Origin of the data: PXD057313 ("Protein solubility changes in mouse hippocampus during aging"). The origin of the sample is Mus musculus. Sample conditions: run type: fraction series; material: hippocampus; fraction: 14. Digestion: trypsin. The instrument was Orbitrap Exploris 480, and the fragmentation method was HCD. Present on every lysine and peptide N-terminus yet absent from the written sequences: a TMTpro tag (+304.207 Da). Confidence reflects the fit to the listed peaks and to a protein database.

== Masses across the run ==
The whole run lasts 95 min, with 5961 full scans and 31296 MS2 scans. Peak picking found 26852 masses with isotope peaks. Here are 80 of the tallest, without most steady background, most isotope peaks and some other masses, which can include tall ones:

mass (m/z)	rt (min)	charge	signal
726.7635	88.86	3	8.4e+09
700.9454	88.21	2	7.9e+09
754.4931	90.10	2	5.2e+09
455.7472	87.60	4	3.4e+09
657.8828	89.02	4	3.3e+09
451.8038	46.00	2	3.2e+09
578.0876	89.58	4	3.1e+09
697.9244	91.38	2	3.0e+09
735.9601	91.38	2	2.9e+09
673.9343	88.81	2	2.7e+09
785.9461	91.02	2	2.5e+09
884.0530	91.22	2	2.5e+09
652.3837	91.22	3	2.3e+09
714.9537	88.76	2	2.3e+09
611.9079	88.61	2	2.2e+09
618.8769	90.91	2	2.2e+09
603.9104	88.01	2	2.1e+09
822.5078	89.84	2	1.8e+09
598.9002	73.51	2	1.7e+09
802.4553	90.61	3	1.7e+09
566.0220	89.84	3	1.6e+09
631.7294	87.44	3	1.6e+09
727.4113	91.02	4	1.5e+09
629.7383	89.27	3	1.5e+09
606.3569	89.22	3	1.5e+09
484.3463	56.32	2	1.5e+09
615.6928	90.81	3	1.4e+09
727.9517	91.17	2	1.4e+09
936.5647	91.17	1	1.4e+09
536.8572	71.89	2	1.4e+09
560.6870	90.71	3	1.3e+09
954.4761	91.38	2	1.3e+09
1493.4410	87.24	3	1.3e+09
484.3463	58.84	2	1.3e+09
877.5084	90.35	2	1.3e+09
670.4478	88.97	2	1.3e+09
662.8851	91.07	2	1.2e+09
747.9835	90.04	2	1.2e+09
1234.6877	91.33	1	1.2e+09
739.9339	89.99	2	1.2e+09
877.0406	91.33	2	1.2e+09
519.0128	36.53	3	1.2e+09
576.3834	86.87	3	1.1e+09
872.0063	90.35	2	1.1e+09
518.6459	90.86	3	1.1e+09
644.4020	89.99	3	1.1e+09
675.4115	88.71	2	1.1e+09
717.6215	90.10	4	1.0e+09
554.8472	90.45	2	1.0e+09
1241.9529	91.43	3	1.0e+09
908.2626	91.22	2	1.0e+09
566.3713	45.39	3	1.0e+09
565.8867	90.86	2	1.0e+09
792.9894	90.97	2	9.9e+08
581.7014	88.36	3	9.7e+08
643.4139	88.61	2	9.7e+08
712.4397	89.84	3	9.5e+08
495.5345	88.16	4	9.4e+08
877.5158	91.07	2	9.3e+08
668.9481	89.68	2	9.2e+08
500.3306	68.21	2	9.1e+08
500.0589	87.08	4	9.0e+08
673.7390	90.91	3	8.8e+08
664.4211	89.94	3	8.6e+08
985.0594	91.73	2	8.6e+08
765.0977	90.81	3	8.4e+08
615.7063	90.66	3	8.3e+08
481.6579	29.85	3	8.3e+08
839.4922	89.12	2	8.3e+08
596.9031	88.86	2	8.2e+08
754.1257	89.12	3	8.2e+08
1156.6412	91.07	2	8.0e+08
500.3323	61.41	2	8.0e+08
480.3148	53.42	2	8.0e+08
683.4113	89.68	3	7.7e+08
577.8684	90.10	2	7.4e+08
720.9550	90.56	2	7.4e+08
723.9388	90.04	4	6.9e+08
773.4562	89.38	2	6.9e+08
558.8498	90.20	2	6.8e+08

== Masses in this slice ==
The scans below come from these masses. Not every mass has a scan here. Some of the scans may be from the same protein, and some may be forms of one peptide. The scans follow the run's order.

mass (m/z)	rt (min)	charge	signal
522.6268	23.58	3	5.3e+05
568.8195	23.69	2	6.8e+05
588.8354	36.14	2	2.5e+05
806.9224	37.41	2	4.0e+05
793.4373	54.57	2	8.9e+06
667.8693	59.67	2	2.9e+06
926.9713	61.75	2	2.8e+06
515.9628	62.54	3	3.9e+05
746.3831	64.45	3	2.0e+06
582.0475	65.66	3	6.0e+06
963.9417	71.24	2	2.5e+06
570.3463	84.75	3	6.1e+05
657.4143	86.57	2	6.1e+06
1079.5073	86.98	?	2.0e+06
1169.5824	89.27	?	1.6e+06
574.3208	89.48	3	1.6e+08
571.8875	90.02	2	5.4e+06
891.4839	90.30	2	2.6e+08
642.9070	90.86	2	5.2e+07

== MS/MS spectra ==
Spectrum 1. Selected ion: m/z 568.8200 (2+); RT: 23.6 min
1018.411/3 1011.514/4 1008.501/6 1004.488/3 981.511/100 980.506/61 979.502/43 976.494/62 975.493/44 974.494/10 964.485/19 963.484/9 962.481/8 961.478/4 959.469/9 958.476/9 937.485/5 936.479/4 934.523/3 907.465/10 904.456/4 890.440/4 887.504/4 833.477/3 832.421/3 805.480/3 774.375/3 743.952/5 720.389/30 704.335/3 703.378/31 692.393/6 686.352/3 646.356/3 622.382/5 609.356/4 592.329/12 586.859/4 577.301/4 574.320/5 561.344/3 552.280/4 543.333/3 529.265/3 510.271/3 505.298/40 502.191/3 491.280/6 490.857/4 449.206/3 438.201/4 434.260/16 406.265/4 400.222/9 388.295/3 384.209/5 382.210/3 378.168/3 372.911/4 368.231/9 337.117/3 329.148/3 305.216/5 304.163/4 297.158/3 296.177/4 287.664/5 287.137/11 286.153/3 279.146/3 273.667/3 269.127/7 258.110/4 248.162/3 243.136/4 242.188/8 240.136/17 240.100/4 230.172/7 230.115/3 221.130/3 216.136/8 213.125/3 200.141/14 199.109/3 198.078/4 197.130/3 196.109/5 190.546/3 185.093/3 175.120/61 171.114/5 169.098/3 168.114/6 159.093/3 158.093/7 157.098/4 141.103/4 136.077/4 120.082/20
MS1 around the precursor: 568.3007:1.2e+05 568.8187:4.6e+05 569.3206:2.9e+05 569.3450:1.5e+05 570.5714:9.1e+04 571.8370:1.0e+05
Putative peptide: EGTQLER
Confidence in the match: 0.98
Source protein: Peroxisomal carnitine O-octanoyltransferase (Crot, Q9DC50)
Matched peaks:
ion	m/z
y1	175.120
y2	304.163
y5	646.356
y6	703.378
b1	434.260
b2	491.280
b3	592.329
b4	720.389
b5	833.477
y1-NH3	158.093
y2-H2O	286.153
y2-NH3	287.137
y3-NH3	400.222
y6-NH3	686.352
b3-H2O	574.320
a1	406.265
a4	692.393
a5	805.480
tag ion	305.216

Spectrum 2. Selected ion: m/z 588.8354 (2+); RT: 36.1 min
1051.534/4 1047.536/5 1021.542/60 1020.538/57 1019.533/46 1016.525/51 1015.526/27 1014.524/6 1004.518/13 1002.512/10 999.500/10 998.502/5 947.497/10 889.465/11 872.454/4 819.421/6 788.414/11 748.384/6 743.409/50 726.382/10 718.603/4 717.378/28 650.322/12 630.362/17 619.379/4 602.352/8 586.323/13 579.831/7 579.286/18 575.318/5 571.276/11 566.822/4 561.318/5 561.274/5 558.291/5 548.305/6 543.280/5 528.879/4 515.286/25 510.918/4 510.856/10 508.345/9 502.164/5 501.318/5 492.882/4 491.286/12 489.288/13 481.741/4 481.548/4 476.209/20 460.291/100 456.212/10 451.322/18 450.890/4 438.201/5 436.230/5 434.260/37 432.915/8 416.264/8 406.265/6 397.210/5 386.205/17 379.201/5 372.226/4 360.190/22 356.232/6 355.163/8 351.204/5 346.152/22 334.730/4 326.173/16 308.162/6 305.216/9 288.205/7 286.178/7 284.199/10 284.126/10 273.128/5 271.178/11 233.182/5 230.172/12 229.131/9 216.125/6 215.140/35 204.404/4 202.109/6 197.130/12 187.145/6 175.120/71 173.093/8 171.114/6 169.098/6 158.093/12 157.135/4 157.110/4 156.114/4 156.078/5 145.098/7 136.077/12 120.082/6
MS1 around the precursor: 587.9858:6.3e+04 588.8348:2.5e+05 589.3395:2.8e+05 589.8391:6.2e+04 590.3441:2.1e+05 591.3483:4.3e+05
Putative peptide: EPADATIR
Confidence in the match: 0.98
Source protein: Mannosyl-oligosaccharide 1,2-alpha-mannosidase IA (Man1a1, P45700)
Matched peaks:
ion	m/z
y1	175.120
y2	288.205
y4	460.291
y5	575.318
y7	743.409
b1	434.260
b3	602.352
b4	717.378
b5	788.414
b6	889.465
y1-H2O	157.110
y1-NH3	158.093
y2-NH3	271.178
y3-NH3	372.226
y5-NH3	558.291
y7-NH3	726.382
a1	406.265
precursor-H2O^2	579.831
int. PAD	284.126
int. ATI	286.178
int. PADA	355.163
int. PADAT	456.212
tag ion	305.216

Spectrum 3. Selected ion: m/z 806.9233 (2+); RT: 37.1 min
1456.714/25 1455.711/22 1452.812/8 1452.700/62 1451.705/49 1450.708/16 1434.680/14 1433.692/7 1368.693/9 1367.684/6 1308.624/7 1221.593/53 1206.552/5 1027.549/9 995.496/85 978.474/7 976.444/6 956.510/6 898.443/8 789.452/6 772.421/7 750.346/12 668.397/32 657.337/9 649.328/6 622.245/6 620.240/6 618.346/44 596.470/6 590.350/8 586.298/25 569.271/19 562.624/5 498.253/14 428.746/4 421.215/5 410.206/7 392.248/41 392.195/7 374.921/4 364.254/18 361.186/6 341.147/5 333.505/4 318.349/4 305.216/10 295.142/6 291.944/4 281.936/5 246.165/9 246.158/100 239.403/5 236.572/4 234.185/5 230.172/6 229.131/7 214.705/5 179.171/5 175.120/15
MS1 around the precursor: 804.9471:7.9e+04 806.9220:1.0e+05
Putative peptide: SPEPGPSAPGADAR
Confidence in the match: 0.99
Source protein: Ceramide kinase (Cerk, Q8K4Q7)
Matched peaks:
ion	m/z
y1	175.120
y2	246.158
y3	361.186
y6	586.298
y7	657.337
y9^2	421.215
y10	898.443
y11	995.496
y11^2	498.253
y13	1221.593
b1	392.248
b3	618.346
b5	772.421
b7	956.510
b8	1027.549
b12	1367.684
y2-NH3	229.131
y6-NH3	569.271
y11-NH3	978.474
a1	364.254
a3	590.350
int. PGAD	341.147
int. PGPSA	410.206
tag ion	305.216
b12+i	1368.693

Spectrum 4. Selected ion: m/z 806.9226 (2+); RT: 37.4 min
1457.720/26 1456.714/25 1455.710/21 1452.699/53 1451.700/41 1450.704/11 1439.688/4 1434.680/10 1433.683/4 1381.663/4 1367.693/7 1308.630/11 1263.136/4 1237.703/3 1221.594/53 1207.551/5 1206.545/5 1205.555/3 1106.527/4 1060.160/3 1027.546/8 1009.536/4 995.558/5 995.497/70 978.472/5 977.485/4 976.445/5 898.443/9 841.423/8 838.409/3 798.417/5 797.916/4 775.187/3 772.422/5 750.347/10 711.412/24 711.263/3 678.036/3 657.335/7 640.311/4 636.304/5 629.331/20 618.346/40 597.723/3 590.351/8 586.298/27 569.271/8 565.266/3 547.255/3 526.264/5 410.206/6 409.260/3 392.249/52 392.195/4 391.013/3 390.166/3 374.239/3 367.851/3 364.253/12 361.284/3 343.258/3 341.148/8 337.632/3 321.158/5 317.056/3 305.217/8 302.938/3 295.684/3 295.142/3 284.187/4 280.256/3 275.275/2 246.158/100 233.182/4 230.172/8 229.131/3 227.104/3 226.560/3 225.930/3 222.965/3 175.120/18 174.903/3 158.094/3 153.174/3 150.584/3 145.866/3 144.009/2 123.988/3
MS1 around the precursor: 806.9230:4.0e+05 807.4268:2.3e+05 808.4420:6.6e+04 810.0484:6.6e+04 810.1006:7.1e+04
The same precursor as scan 3 and at about the same time. Shared peaks include scan 3's b12, y1, y2, y6, y7, y10, y11 and y13.
Putative peptide: SPEPGPSAPGADAR
Confidence in the match: 0.99
Source protein: Ceramide kinase (Cerk, Q8K4Q7)
Matched peaks:
ion	m/z
y1	175.120
y2	246.158
y6	586.298
y7	657.335
y9	841.423
y10	898.443
y11	995.497
y13	1221.594
b1	392.249
b3	618.346
b5	772.422
b8	1027.546
b12	1367.693
y1-NH3	158.094
y2-NH3	229.131
y6-NH3	569.271
y7-NH3	640.311
y11-H2O	977.485
y11-NH3	978.472
y12-H2O	1106.527
b8-H2O	1009.536
a1	364.253
a3	590.351
precursor-H2O^2	797.916
int. PE	227.104
int. PGAD	341.148
int. PGPSA	410.206
int. PEPGPS	565.266
tag ion	305.217
precursor-H2O^2+i	798.417

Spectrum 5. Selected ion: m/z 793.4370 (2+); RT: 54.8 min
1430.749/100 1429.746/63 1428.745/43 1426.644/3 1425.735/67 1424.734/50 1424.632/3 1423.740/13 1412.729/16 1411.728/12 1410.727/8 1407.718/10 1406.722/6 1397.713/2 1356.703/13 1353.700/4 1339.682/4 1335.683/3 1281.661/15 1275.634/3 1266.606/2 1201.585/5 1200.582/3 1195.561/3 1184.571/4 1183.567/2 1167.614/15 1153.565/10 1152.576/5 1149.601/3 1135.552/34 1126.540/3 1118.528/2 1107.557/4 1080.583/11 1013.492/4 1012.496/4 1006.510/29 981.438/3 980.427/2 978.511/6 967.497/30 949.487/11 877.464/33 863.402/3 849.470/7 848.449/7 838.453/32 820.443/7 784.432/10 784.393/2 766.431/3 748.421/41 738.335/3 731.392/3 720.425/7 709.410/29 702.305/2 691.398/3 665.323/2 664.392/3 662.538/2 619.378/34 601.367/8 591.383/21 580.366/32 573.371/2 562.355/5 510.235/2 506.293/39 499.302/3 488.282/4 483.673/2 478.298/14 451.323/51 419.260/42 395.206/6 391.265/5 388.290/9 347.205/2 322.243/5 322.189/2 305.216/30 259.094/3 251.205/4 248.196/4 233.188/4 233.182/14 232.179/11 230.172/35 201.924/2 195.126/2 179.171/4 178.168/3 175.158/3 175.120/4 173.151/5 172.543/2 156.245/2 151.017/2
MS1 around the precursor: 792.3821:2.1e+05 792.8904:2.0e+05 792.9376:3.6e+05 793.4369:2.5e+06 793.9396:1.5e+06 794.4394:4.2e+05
Putative peptide: NSIEEEEK
Confidence in the match: 0.99
Source protein: Proton myo-inositol cotransporter (Slc2a13, Q3UHK1)
Matched peaks:
ion	m/z
y1	451.323
y2	580.366
y3	709.410
y4	838.453
y5	967.497
y6	1080.583
y7	1167.614
b1	419.260
b2	506.293
b3	619.378
b4	748.421
b5	877.464
b6	1006.510
b7	1135.552
y2-H2O	562.355
y3-H2O	691.398
y4-H2O	820.443
y5-H2O	949.487
y7-H2O	1149.601
b2-H2O	488.282
b3-H2O	601.367
b4-NH3	731.392
b7-NH3	1118.528
a1	391.265
a2	478.298
a3	591.383
a4	720.425
a5	849.470
a6	978.511
a7	1107.557
precursor-H2O^2	784.432
int. EE	259.094
tag ion	305.216

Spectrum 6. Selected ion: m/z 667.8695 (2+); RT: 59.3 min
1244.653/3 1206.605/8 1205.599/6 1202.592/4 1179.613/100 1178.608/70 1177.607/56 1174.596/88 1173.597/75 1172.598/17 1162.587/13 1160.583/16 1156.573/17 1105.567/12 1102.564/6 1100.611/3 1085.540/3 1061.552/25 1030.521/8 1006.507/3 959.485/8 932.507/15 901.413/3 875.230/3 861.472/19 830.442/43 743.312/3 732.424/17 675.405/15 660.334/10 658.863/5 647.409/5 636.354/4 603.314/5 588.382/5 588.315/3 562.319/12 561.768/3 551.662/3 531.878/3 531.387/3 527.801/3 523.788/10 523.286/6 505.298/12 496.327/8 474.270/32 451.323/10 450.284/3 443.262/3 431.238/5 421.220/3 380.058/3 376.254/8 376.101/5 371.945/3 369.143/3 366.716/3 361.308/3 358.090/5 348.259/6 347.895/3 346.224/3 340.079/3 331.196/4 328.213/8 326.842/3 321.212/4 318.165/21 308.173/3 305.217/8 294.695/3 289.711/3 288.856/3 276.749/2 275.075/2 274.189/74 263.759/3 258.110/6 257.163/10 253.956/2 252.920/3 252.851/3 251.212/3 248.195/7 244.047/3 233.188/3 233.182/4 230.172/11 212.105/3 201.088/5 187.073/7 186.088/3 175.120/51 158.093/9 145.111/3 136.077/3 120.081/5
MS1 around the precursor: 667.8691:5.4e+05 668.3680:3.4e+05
Putative peptide: AEGLGEAEVR
Confidence in the match: 0.99
Source protein: WD repeat-containing protein 81 (Wdr81, Q5ND34)
Matched peaks:
ion	m/z
y1	175.120
y2	274.189
y4	474.270
y5	603.314
y6	660.334
y8	830.442
y9	959.485
b1	376.254
b2	505.298
b3	562.319
b4	675.405
b5	732.424
b6	861.472
b7	932.507
b8	1061.552
y1-NH3	158.093
y2-NH3	257.163
a1	348.259
a4	647.409
precursor-H2O^2	658.863
int. GEA	258.110
tag ion	305.217

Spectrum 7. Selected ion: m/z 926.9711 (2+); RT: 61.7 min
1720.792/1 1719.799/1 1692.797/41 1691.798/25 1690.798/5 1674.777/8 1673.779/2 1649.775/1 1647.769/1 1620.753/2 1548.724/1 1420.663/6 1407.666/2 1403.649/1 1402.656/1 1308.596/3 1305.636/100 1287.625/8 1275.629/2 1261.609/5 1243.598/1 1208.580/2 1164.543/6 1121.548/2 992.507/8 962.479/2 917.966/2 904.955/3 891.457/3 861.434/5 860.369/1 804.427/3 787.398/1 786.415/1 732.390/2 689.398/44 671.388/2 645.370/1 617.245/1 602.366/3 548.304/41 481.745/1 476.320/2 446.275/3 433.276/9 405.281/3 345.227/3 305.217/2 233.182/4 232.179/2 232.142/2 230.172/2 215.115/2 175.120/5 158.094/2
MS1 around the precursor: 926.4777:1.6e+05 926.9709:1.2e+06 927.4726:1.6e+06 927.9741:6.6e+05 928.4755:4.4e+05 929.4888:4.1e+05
Putative peptide: QDPSETSDSGVTLGR
Confidence in the match: 0.99
Source protein: Laminin subunit alpha-4 (Lama4, P97927)
Matched peaks:
ion	m/z
y1	175.120
y2	232.142
y3	345.227
y4	446.275
y6	602.366
y7	689.398
y8	804.427
y9	891.457
y10	992.507
y11	1121.548
y12	1208.580
y13	1305.636
y14	1420.663
b1	433.276
b2	548.304
b4	732.390
b5	861.434
b6	962.479
b8	1164.543
b10	1308.596
b11	1407.666
y1-NH3	158.094
y2-NH3	215.115
y7-H2O	671.388
y8-H2O	786.415
y8-NH3	787.398
y13-H2O	1287.625
y14-H2O	1402.656
y14-NH3	1403.649
a1	405.281
precursor-H2O^2	917.966
int. PSETSD	617.245
tag ion	305.217

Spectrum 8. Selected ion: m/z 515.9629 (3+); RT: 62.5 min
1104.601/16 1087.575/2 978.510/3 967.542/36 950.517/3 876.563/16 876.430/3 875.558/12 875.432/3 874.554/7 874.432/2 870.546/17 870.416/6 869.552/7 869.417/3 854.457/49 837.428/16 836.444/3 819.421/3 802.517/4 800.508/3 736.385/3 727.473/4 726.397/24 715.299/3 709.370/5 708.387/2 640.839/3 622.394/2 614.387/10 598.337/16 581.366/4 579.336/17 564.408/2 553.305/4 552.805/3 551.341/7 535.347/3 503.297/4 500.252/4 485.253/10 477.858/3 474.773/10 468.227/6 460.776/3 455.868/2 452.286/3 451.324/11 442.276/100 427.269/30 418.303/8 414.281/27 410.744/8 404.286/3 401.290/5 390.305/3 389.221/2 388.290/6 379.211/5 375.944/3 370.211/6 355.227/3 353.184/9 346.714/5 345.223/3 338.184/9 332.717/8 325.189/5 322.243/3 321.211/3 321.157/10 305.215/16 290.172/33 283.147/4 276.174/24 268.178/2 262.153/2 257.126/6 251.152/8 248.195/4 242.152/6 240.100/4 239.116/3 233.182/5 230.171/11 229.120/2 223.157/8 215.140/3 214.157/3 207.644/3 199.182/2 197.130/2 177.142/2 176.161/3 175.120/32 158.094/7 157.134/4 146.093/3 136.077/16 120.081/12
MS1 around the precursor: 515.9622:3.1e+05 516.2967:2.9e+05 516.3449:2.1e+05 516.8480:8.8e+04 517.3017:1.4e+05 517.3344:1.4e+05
Putative peptide: HHLQQLFYR
Confidence in the match: 0.99
Source protein: Zinc transporter ZIP6 (Slc39a6, Q8C145)
Matched peaks:
ion	m/z
y1	175.120
y2	338.184
y3	485.253
y4	598.337
y5	726.397
y6	854.457
y7	967.542
y8	1104.601
y8^2	552.805
b1	442.276
b2	579.336
b2^2	290.172
b3^2	346.714
b4^2	410.744
b5^2	474.773
y1-NH3	158.094
y2-NH3	321.157
y3-NH3	468.227
y5-NH3	709.370
y6-NH3	837.428
y7-NH3	950.517
y8-NH3	1087.575
a1	414.281
a2	551.341
int. LQ-CO	214.157
int. HL-CO	223.157
int. LQ	242.152
int. HL	251.152
int. QQ	257.126
int. LQQ	370.211
int. HLQ	379.211
int. QLF	389.221
imm(F)	120.081
imm(Y)	136.077
tag ion	305.215
y8^2+i	553.305

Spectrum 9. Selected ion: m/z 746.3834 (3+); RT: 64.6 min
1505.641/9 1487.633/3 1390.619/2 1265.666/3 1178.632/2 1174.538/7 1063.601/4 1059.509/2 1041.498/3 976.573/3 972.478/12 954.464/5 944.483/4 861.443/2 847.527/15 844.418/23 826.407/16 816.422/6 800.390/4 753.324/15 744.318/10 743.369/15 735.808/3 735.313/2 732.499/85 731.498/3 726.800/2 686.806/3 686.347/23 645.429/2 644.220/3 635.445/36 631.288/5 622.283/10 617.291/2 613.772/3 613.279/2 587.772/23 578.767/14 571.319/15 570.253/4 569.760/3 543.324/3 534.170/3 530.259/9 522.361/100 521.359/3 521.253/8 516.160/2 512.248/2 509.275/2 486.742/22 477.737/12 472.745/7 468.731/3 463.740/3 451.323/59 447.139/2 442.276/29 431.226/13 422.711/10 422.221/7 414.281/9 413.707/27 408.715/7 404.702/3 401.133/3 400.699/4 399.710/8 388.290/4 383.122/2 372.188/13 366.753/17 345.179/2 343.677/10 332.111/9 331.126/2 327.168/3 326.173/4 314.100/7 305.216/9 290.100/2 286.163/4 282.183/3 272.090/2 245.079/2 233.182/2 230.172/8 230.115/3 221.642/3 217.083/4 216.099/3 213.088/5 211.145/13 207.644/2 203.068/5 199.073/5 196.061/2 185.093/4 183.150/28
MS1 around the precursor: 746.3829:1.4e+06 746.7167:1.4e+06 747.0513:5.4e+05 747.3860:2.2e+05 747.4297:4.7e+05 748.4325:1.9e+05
Putative peptide: HEDGTQSDSEDPLAK
Confidence in the match: 0.99
Source protein: Centrosomal protein of 170 kDa protein B (Cep170b, Q80U49)
Matched peaks:
ion	m/z
y1	451.323
y2	522.361
y3	635.445
y4	732.499
y4^2	366.753
y5	847.527
y6	976.573
y7	1063.601
y8	1178.632
y9	1265.666
b1	442.276
b1^2	221.642
b2	571.319
b2^2	286.163
b3	686.347
b3^2	343.677
b4	743.369
b4^2	372.188
b5	844.418
b5^2	422.711
b6	972.478
b6^2	486.742
b7	1059.509
b7^2	530.259
b8	1174.538
b8^2	587.772
b9^2	631.288
b10	1390.619
b11	1505.641
b11^2	753.324
b5-H2O	826.407
b5-H2O^2	413.707
b6-H2O	954.464
b6-H2O^2	477.737
b7-H2O	1041.498
b7-H2O^2	521.253
b8-H2O^2	578.767
b9-H2O^2	622.283
b10-H2O^2	686.806
b11-H2O	1487.633
b11-H2O^2	744.318
a1	414.281
a2	543.324
a5	816.422
a6	944.483
int. PL-CO	183.150
int. DP-CO	185.093
int. SE-H2O	199.073
int. SD	203.068
int. PL	211.145
int. DP	213.088
int. QS	216.099
int. SE	217.083
int. TQ	230.115
int. ED	245.079
int. SDS-H2O	272.090
int. PLA	282.183
int. SDS	290.100
int. DSE-H2O	314.100
int. DPL	326.173
int. QSD	331.126
int. DSE	332.111
int. DSED	447.139
tag ion	305.216

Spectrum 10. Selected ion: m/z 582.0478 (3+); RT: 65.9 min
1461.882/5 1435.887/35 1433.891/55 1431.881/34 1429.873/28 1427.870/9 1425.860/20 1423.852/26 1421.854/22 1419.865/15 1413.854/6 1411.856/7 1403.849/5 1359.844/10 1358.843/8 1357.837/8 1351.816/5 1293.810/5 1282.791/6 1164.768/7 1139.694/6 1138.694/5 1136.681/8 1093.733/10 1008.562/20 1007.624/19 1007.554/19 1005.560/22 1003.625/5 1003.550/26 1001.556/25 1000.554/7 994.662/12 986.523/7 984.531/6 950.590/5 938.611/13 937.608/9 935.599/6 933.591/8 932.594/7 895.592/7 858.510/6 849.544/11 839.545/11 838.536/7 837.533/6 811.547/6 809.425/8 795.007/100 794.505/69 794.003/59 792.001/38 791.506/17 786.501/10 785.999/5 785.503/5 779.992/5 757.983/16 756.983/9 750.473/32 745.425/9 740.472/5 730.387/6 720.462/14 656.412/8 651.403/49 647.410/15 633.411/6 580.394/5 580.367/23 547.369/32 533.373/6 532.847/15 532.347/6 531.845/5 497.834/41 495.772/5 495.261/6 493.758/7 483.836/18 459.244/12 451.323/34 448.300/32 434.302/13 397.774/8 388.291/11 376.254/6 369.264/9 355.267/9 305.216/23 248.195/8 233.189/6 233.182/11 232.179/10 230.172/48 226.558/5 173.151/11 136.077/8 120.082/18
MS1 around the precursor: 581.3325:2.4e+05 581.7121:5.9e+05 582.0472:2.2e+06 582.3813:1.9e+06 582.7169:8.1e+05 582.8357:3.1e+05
Putative peptide: KGTVVAEK
Confidence in the match: 0.99
Source protein: Coronin-1A (Coro1a, O89053)
Matched peaks:
ion	m/z
y1	451.323
y2	580.367
y3	651.403
y4	750.473
y5	849.544
y6	950.590
b1^2	369.264
b2^2	397.774
b3	895.592
b3^2	448.300
b4	994.662
b4^2	497.834
b5	1093.733
b5^2	547.369
b6	1164.768
b7	1293.810
b7^2	647.410
tag ion	305.216

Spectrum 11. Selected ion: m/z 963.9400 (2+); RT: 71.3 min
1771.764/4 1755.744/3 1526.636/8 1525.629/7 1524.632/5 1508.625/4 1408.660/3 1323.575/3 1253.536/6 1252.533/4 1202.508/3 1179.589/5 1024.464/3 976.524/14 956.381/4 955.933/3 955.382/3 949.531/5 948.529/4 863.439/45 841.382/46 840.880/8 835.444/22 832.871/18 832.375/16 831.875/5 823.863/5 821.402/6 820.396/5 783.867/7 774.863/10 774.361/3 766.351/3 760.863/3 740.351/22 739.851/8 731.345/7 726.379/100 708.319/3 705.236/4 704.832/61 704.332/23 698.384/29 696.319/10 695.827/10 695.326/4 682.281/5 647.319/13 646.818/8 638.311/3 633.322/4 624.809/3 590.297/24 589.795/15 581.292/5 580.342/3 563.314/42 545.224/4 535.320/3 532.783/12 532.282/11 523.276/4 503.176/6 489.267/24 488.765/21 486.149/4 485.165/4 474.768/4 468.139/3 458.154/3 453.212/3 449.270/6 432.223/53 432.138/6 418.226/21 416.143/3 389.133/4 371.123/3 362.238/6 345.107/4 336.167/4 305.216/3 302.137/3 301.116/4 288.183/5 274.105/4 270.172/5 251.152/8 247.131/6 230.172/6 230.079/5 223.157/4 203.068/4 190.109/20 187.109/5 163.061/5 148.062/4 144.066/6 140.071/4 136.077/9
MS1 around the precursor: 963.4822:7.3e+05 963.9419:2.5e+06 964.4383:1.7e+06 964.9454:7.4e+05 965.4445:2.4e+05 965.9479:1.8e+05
Putative peptide: GSNYHLSDNDASDVE
Confidence in the match: 0.99
Source protein: Proton myo-inositol cotransporter (Slc2a13, Q3UHK1)
Matched peaks:
ion	m/z
y1	148.062
y2	247.131
b1	362.238
b2	449.270
b3	563.314
b4	726.379
b5	863.439
b6	976.524
b7^2	532.282
b8^2	589.795
b9^2	646.818
b10^2	704.332
b11^2	739.851
b13^2	840.880
b7-H2O^2	523.276
b9-NH3^2	638.311
b10-H2O^2	695.326
b12-H2O^2	774.361
b13-H2O^2	831.875
a3	535.320
a4	698.384
a5	835.444
a6	948.529
int. DAS	274.105
int. NDA	301.116
int. SDV	302.137
int. DND	345.107
int. DASD	389.133
int. DNDA	416.143
int. SDND	432.138
int. HLSD	453.212
imm(Y)	136.077
tag ion	305.216
b7^2+i	532.783
b9^2+i	647.319
a6+i	949.531

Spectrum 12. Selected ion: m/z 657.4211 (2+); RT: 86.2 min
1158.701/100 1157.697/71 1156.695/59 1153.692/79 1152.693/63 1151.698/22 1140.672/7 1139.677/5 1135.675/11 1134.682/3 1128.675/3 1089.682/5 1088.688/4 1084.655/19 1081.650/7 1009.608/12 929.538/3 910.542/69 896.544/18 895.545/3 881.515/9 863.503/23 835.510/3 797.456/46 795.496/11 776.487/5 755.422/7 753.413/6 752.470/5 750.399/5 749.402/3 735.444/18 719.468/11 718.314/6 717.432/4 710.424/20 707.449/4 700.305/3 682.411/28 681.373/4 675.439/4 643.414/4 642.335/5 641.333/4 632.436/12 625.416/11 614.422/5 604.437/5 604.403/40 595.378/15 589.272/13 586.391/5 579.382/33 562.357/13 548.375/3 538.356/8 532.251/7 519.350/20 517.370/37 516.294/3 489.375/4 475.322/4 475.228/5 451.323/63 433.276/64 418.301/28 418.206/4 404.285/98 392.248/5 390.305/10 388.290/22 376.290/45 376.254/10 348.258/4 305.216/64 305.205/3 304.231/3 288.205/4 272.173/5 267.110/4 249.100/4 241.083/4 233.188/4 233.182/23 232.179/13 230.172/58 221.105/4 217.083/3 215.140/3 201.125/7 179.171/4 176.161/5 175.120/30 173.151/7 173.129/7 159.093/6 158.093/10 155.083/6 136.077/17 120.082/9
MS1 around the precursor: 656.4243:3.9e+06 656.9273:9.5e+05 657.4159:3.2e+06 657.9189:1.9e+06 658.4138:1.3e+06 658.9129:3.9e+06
Putative peptide: LTISGSK
Confidence in the match: 0.99
Source protein: Metabotropic glutamate receptor 7 (Grm7, Q68ED2)
Matched peaks:
ion	m/z
y1	451.323
y2	538.356
y3	595.378
y4	682.411
y5	795.496
y6	896.544
b1	418.301
b2	519.350
b3	632.436
b4	719.468
b5	776.487
b3-H2O	614.422
a1	390.305
a3	604.437
tag ion	305.216

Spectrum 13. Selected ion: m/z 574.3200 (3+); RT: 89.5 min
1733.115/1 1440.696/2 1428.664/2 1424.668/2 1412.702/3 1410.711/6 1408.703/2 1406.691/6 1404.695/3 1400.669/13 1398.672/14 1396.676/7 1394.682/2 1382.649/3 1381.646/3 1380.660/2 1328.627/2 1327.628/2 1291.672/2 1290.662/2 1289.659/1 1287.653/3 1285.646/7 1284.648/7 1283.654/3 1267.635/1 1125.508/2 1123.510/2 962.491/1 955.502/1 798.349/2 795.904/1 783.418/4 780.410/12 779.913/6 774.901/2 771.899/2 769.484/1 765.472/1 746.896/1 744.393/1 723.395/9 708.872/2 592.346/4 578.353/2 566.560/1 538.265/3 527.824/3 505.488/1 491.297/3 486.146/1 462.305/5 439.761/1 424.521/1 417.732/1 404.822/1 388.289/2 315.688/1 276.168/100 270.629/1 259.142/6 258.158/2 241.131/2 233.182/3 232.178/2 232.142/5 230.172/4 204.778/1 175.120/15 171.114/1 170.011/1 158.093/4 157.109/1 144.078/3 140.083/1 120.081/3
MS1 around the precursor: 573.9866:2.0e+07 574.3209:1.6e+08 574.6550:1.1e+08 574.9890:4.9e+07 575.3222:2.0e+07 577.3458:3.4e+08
Putative peptide: WKMEFDTR
Confidence in the match: 0.98
Source protein: NADH dehydrogenase [ubiquinone] iron-sulfur protein 4, mitochondrial (Ndufs4, Q9CXZ1)
Matched peaks:
ion	m/z
y1	175.120
y2	276.168
y4	538.265
y6	798.349
b1	491.297
b2^2	462.305
b3^2	527.824
b4^2	592.346
b6^2	723.395
y1-H2O	157.109
y1-NH3	158.093
y2-H2O	258.158
y2-NH3	259.142
imm(F)	120.081

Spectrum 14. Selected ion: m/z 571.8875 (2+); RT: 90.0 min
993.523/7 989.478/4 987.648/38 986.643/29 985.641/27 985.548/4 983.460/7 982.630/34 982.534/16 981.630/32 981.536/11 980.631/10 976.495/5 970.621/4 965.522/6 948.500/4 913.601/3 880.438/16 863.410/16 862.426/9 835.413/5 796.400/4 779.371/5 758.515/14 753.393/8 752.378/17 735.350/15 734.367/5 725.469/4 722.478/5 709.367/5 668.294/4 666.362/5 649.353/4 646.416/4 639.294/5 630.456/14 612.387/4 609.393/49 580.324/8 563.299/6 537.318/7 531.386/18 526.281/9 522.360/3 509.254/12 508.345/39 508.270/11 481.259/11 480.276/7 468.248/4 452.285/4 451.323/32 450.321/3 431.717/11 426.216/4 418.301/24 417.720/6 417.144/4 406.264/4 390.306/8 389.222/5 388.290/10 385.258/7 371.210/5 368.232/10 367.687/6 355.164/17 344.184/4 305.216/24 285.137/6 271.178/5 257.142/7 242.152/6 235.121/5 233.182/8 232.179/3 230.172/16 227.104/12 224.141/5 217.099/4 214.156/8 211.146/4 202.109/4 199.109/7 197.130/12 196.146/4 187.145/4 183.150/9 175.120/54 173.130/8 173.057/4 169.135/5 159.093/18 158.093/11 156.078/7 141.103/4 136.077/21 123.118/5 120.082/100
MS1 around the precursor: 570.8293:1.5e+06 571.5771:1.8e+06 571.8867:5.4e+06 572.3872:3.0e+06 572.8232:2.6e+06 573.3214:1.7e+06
Putative peptide: LLVQPIR
Confidence in the match: 0.90
Source protein: WD repeat-containing protein 81 (Wdr81, Q5ND34)
Matched peaks:
ion	m/z
y1	175.120
y3	385.258
y5	612.387
y6	725.469
b1	418.301
b2	531.386
b3	630.456
b4	758.515
y1-NH3	158.093
y2-NH3	271.178
y3-NH3	368.232
a1	390.306
tag ion	305.216

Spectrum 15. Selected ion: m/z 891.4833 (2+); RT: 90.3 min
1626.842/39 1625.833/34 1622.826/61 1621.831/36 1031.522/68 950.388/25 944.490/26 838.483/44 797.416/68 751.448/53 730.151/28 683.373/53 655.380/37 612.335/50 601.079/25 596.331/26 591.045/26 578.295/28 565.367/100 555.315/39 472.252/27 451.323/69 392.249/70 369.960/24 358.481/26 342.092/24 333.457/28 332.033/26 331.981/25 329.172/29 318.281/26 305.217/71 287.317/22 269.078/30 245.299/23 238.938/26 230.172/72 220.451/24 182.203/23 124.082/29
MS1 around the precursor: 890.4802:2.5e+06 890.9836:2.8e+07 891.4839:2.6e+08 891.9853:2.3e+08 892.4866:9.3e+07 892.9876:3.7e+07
Putative peptide: SYGANFSWNK
Confidence in the match: 0.99
Source protein: NADH dehydrogenase [ubiquinone] iron-sulfur protein 4, mitochondrial (Ndufs4, Q9CXZ1)
Matched peaks:
ion	m/z
y1	451.323
y2	565.367
y3	751.448
y4	838.483
b1	392.249
b2	555.315
b3	612.335
b4	683.373
b5	797.416
b6	944.490
b7	1031.522
a4	655.380
tag ion	305.217

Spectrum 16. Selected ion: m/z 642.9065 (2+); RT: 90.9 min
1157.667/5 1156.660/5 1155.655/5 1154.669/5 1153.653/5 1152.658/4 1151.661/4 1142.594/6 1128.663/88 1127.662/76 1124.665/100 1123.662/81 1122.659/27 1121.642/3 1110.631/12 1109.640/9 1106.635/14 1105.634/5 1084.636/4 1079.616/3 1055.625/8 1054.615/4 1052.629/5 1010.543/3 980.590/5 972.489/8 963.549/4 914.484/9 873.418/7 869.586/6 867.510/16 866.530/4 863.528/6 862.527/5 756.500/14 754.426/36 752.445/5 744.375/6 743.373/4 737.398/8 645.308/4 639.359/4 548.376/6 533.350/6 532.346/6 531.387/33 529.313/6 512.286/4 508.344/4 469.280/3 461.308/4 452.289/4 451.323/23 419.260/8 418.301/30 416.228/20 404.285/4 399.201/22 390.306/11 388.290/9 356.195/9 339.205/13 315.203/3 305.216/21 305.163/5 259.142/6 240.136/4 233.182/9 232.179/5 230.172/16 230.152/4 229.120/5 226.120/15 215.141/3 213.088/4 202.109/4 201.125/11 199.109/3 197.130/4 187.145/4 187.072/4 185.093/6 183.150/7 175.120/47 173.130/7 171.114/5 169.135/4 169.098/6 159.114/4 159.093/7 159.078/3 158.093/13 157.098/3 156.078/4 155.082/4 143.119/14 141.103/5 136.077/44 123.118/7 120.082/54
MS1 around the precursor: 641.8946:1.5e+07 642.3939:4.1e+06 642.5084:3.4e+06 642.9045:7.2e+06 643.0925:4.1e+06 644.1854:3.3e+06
Putative peptide: LLPQLPSGR
Confidence in the match: 0.95
Source protein: Centrosomal protein of 170 kDa protein B (Cep170b, Q80U49)
Matched peaks:
ion	m/z
y1	175.120
y4	416.228
y5	529.313
y7	754.426
y8	867.510
b1	418.301
b2	531.387
b4	756.500
b5	869.586
y1-NH3	158.093
y4-NH3	399.201
y5-NH3	512.286
y6-H2O	639.359
y7-NH3	737.398
a1	390.306
int. LPQ	339.205
int. LPQL	452.289
tag ion	305.216

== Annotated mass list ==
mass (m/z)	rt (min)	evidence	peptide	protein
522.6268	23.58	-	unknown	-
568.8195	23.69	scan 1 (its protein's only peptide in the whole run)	EGTQLER	Crot (rests on one peptide)
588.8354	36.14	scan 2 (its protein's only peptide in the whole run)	EPADATIR	Man1a1 (rests on one peptide)
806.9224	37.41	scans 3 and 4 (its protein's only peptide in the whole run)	SPEPGPSAPGADAR	Cerk (rests on one peptide)
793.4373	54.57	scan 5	NSIEEEEK	Slc2a13
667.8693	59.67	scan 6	AEGLGEAEVR	Wdr81
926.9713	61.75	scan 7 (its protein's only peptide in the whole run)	QDPSETSDSGVTLGR	Lama4 (rests on one peptide)
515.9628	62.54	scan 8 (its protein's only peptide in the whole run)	HHLQQLFYR	Slc39a6 (rests on one peptide)
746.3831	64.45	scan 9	HEDGTQSDSEDPLAK	Cep170b
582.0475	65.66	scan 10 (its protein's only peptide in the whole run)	KGTVVAEK	Coro1a (rests on one peptide)
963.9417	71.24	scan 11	GSNYHLSDNDASDVE	Slc2a13
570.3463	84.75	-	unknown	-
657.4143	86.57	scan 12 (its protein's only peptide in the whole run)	LTISGSK	Grm7 (rests on one peptide)
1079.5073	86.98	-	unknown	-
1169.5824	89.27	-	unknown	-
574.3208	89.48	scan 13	WKMEFDTR	Ndufs4
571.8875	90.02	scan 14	LLVQPIR	Wdr81
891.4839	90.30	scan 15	SYGANFSWNK	Ndufs4
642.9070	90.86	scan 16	LLPQLPSGR	Cep170b

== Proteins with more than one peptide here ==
- Scans 5 and 11: 2 peptides of Proton myo-inositol cotransporter (Slc2a13, Q3UHK1). These scans cover residues 286-293 and 623-637 of its 637 residues.
- Scans 6 and 14: 2 peptides of WD repeat-containing protein 81 (Wdr81, Q5ND34). These scans cover residues 77-86 and 606-612 of its 1934 residues.
- Scans 9 and 16: 2 peptides of Centrosomal protein of 170 kDa protein B (Cep170b, Q80U49). These scans cover residues 354-368 and 698-706 of its 1574 residues.
- Scans 13 and 15: 2 peptides of NADH dehydrogenase [ubiquinone] iron-sulfur protein 4, mitochondrial (Ndufs4, Q9CXZ1). These scans cover residues 97-104 and 159-168 of its 175 residues.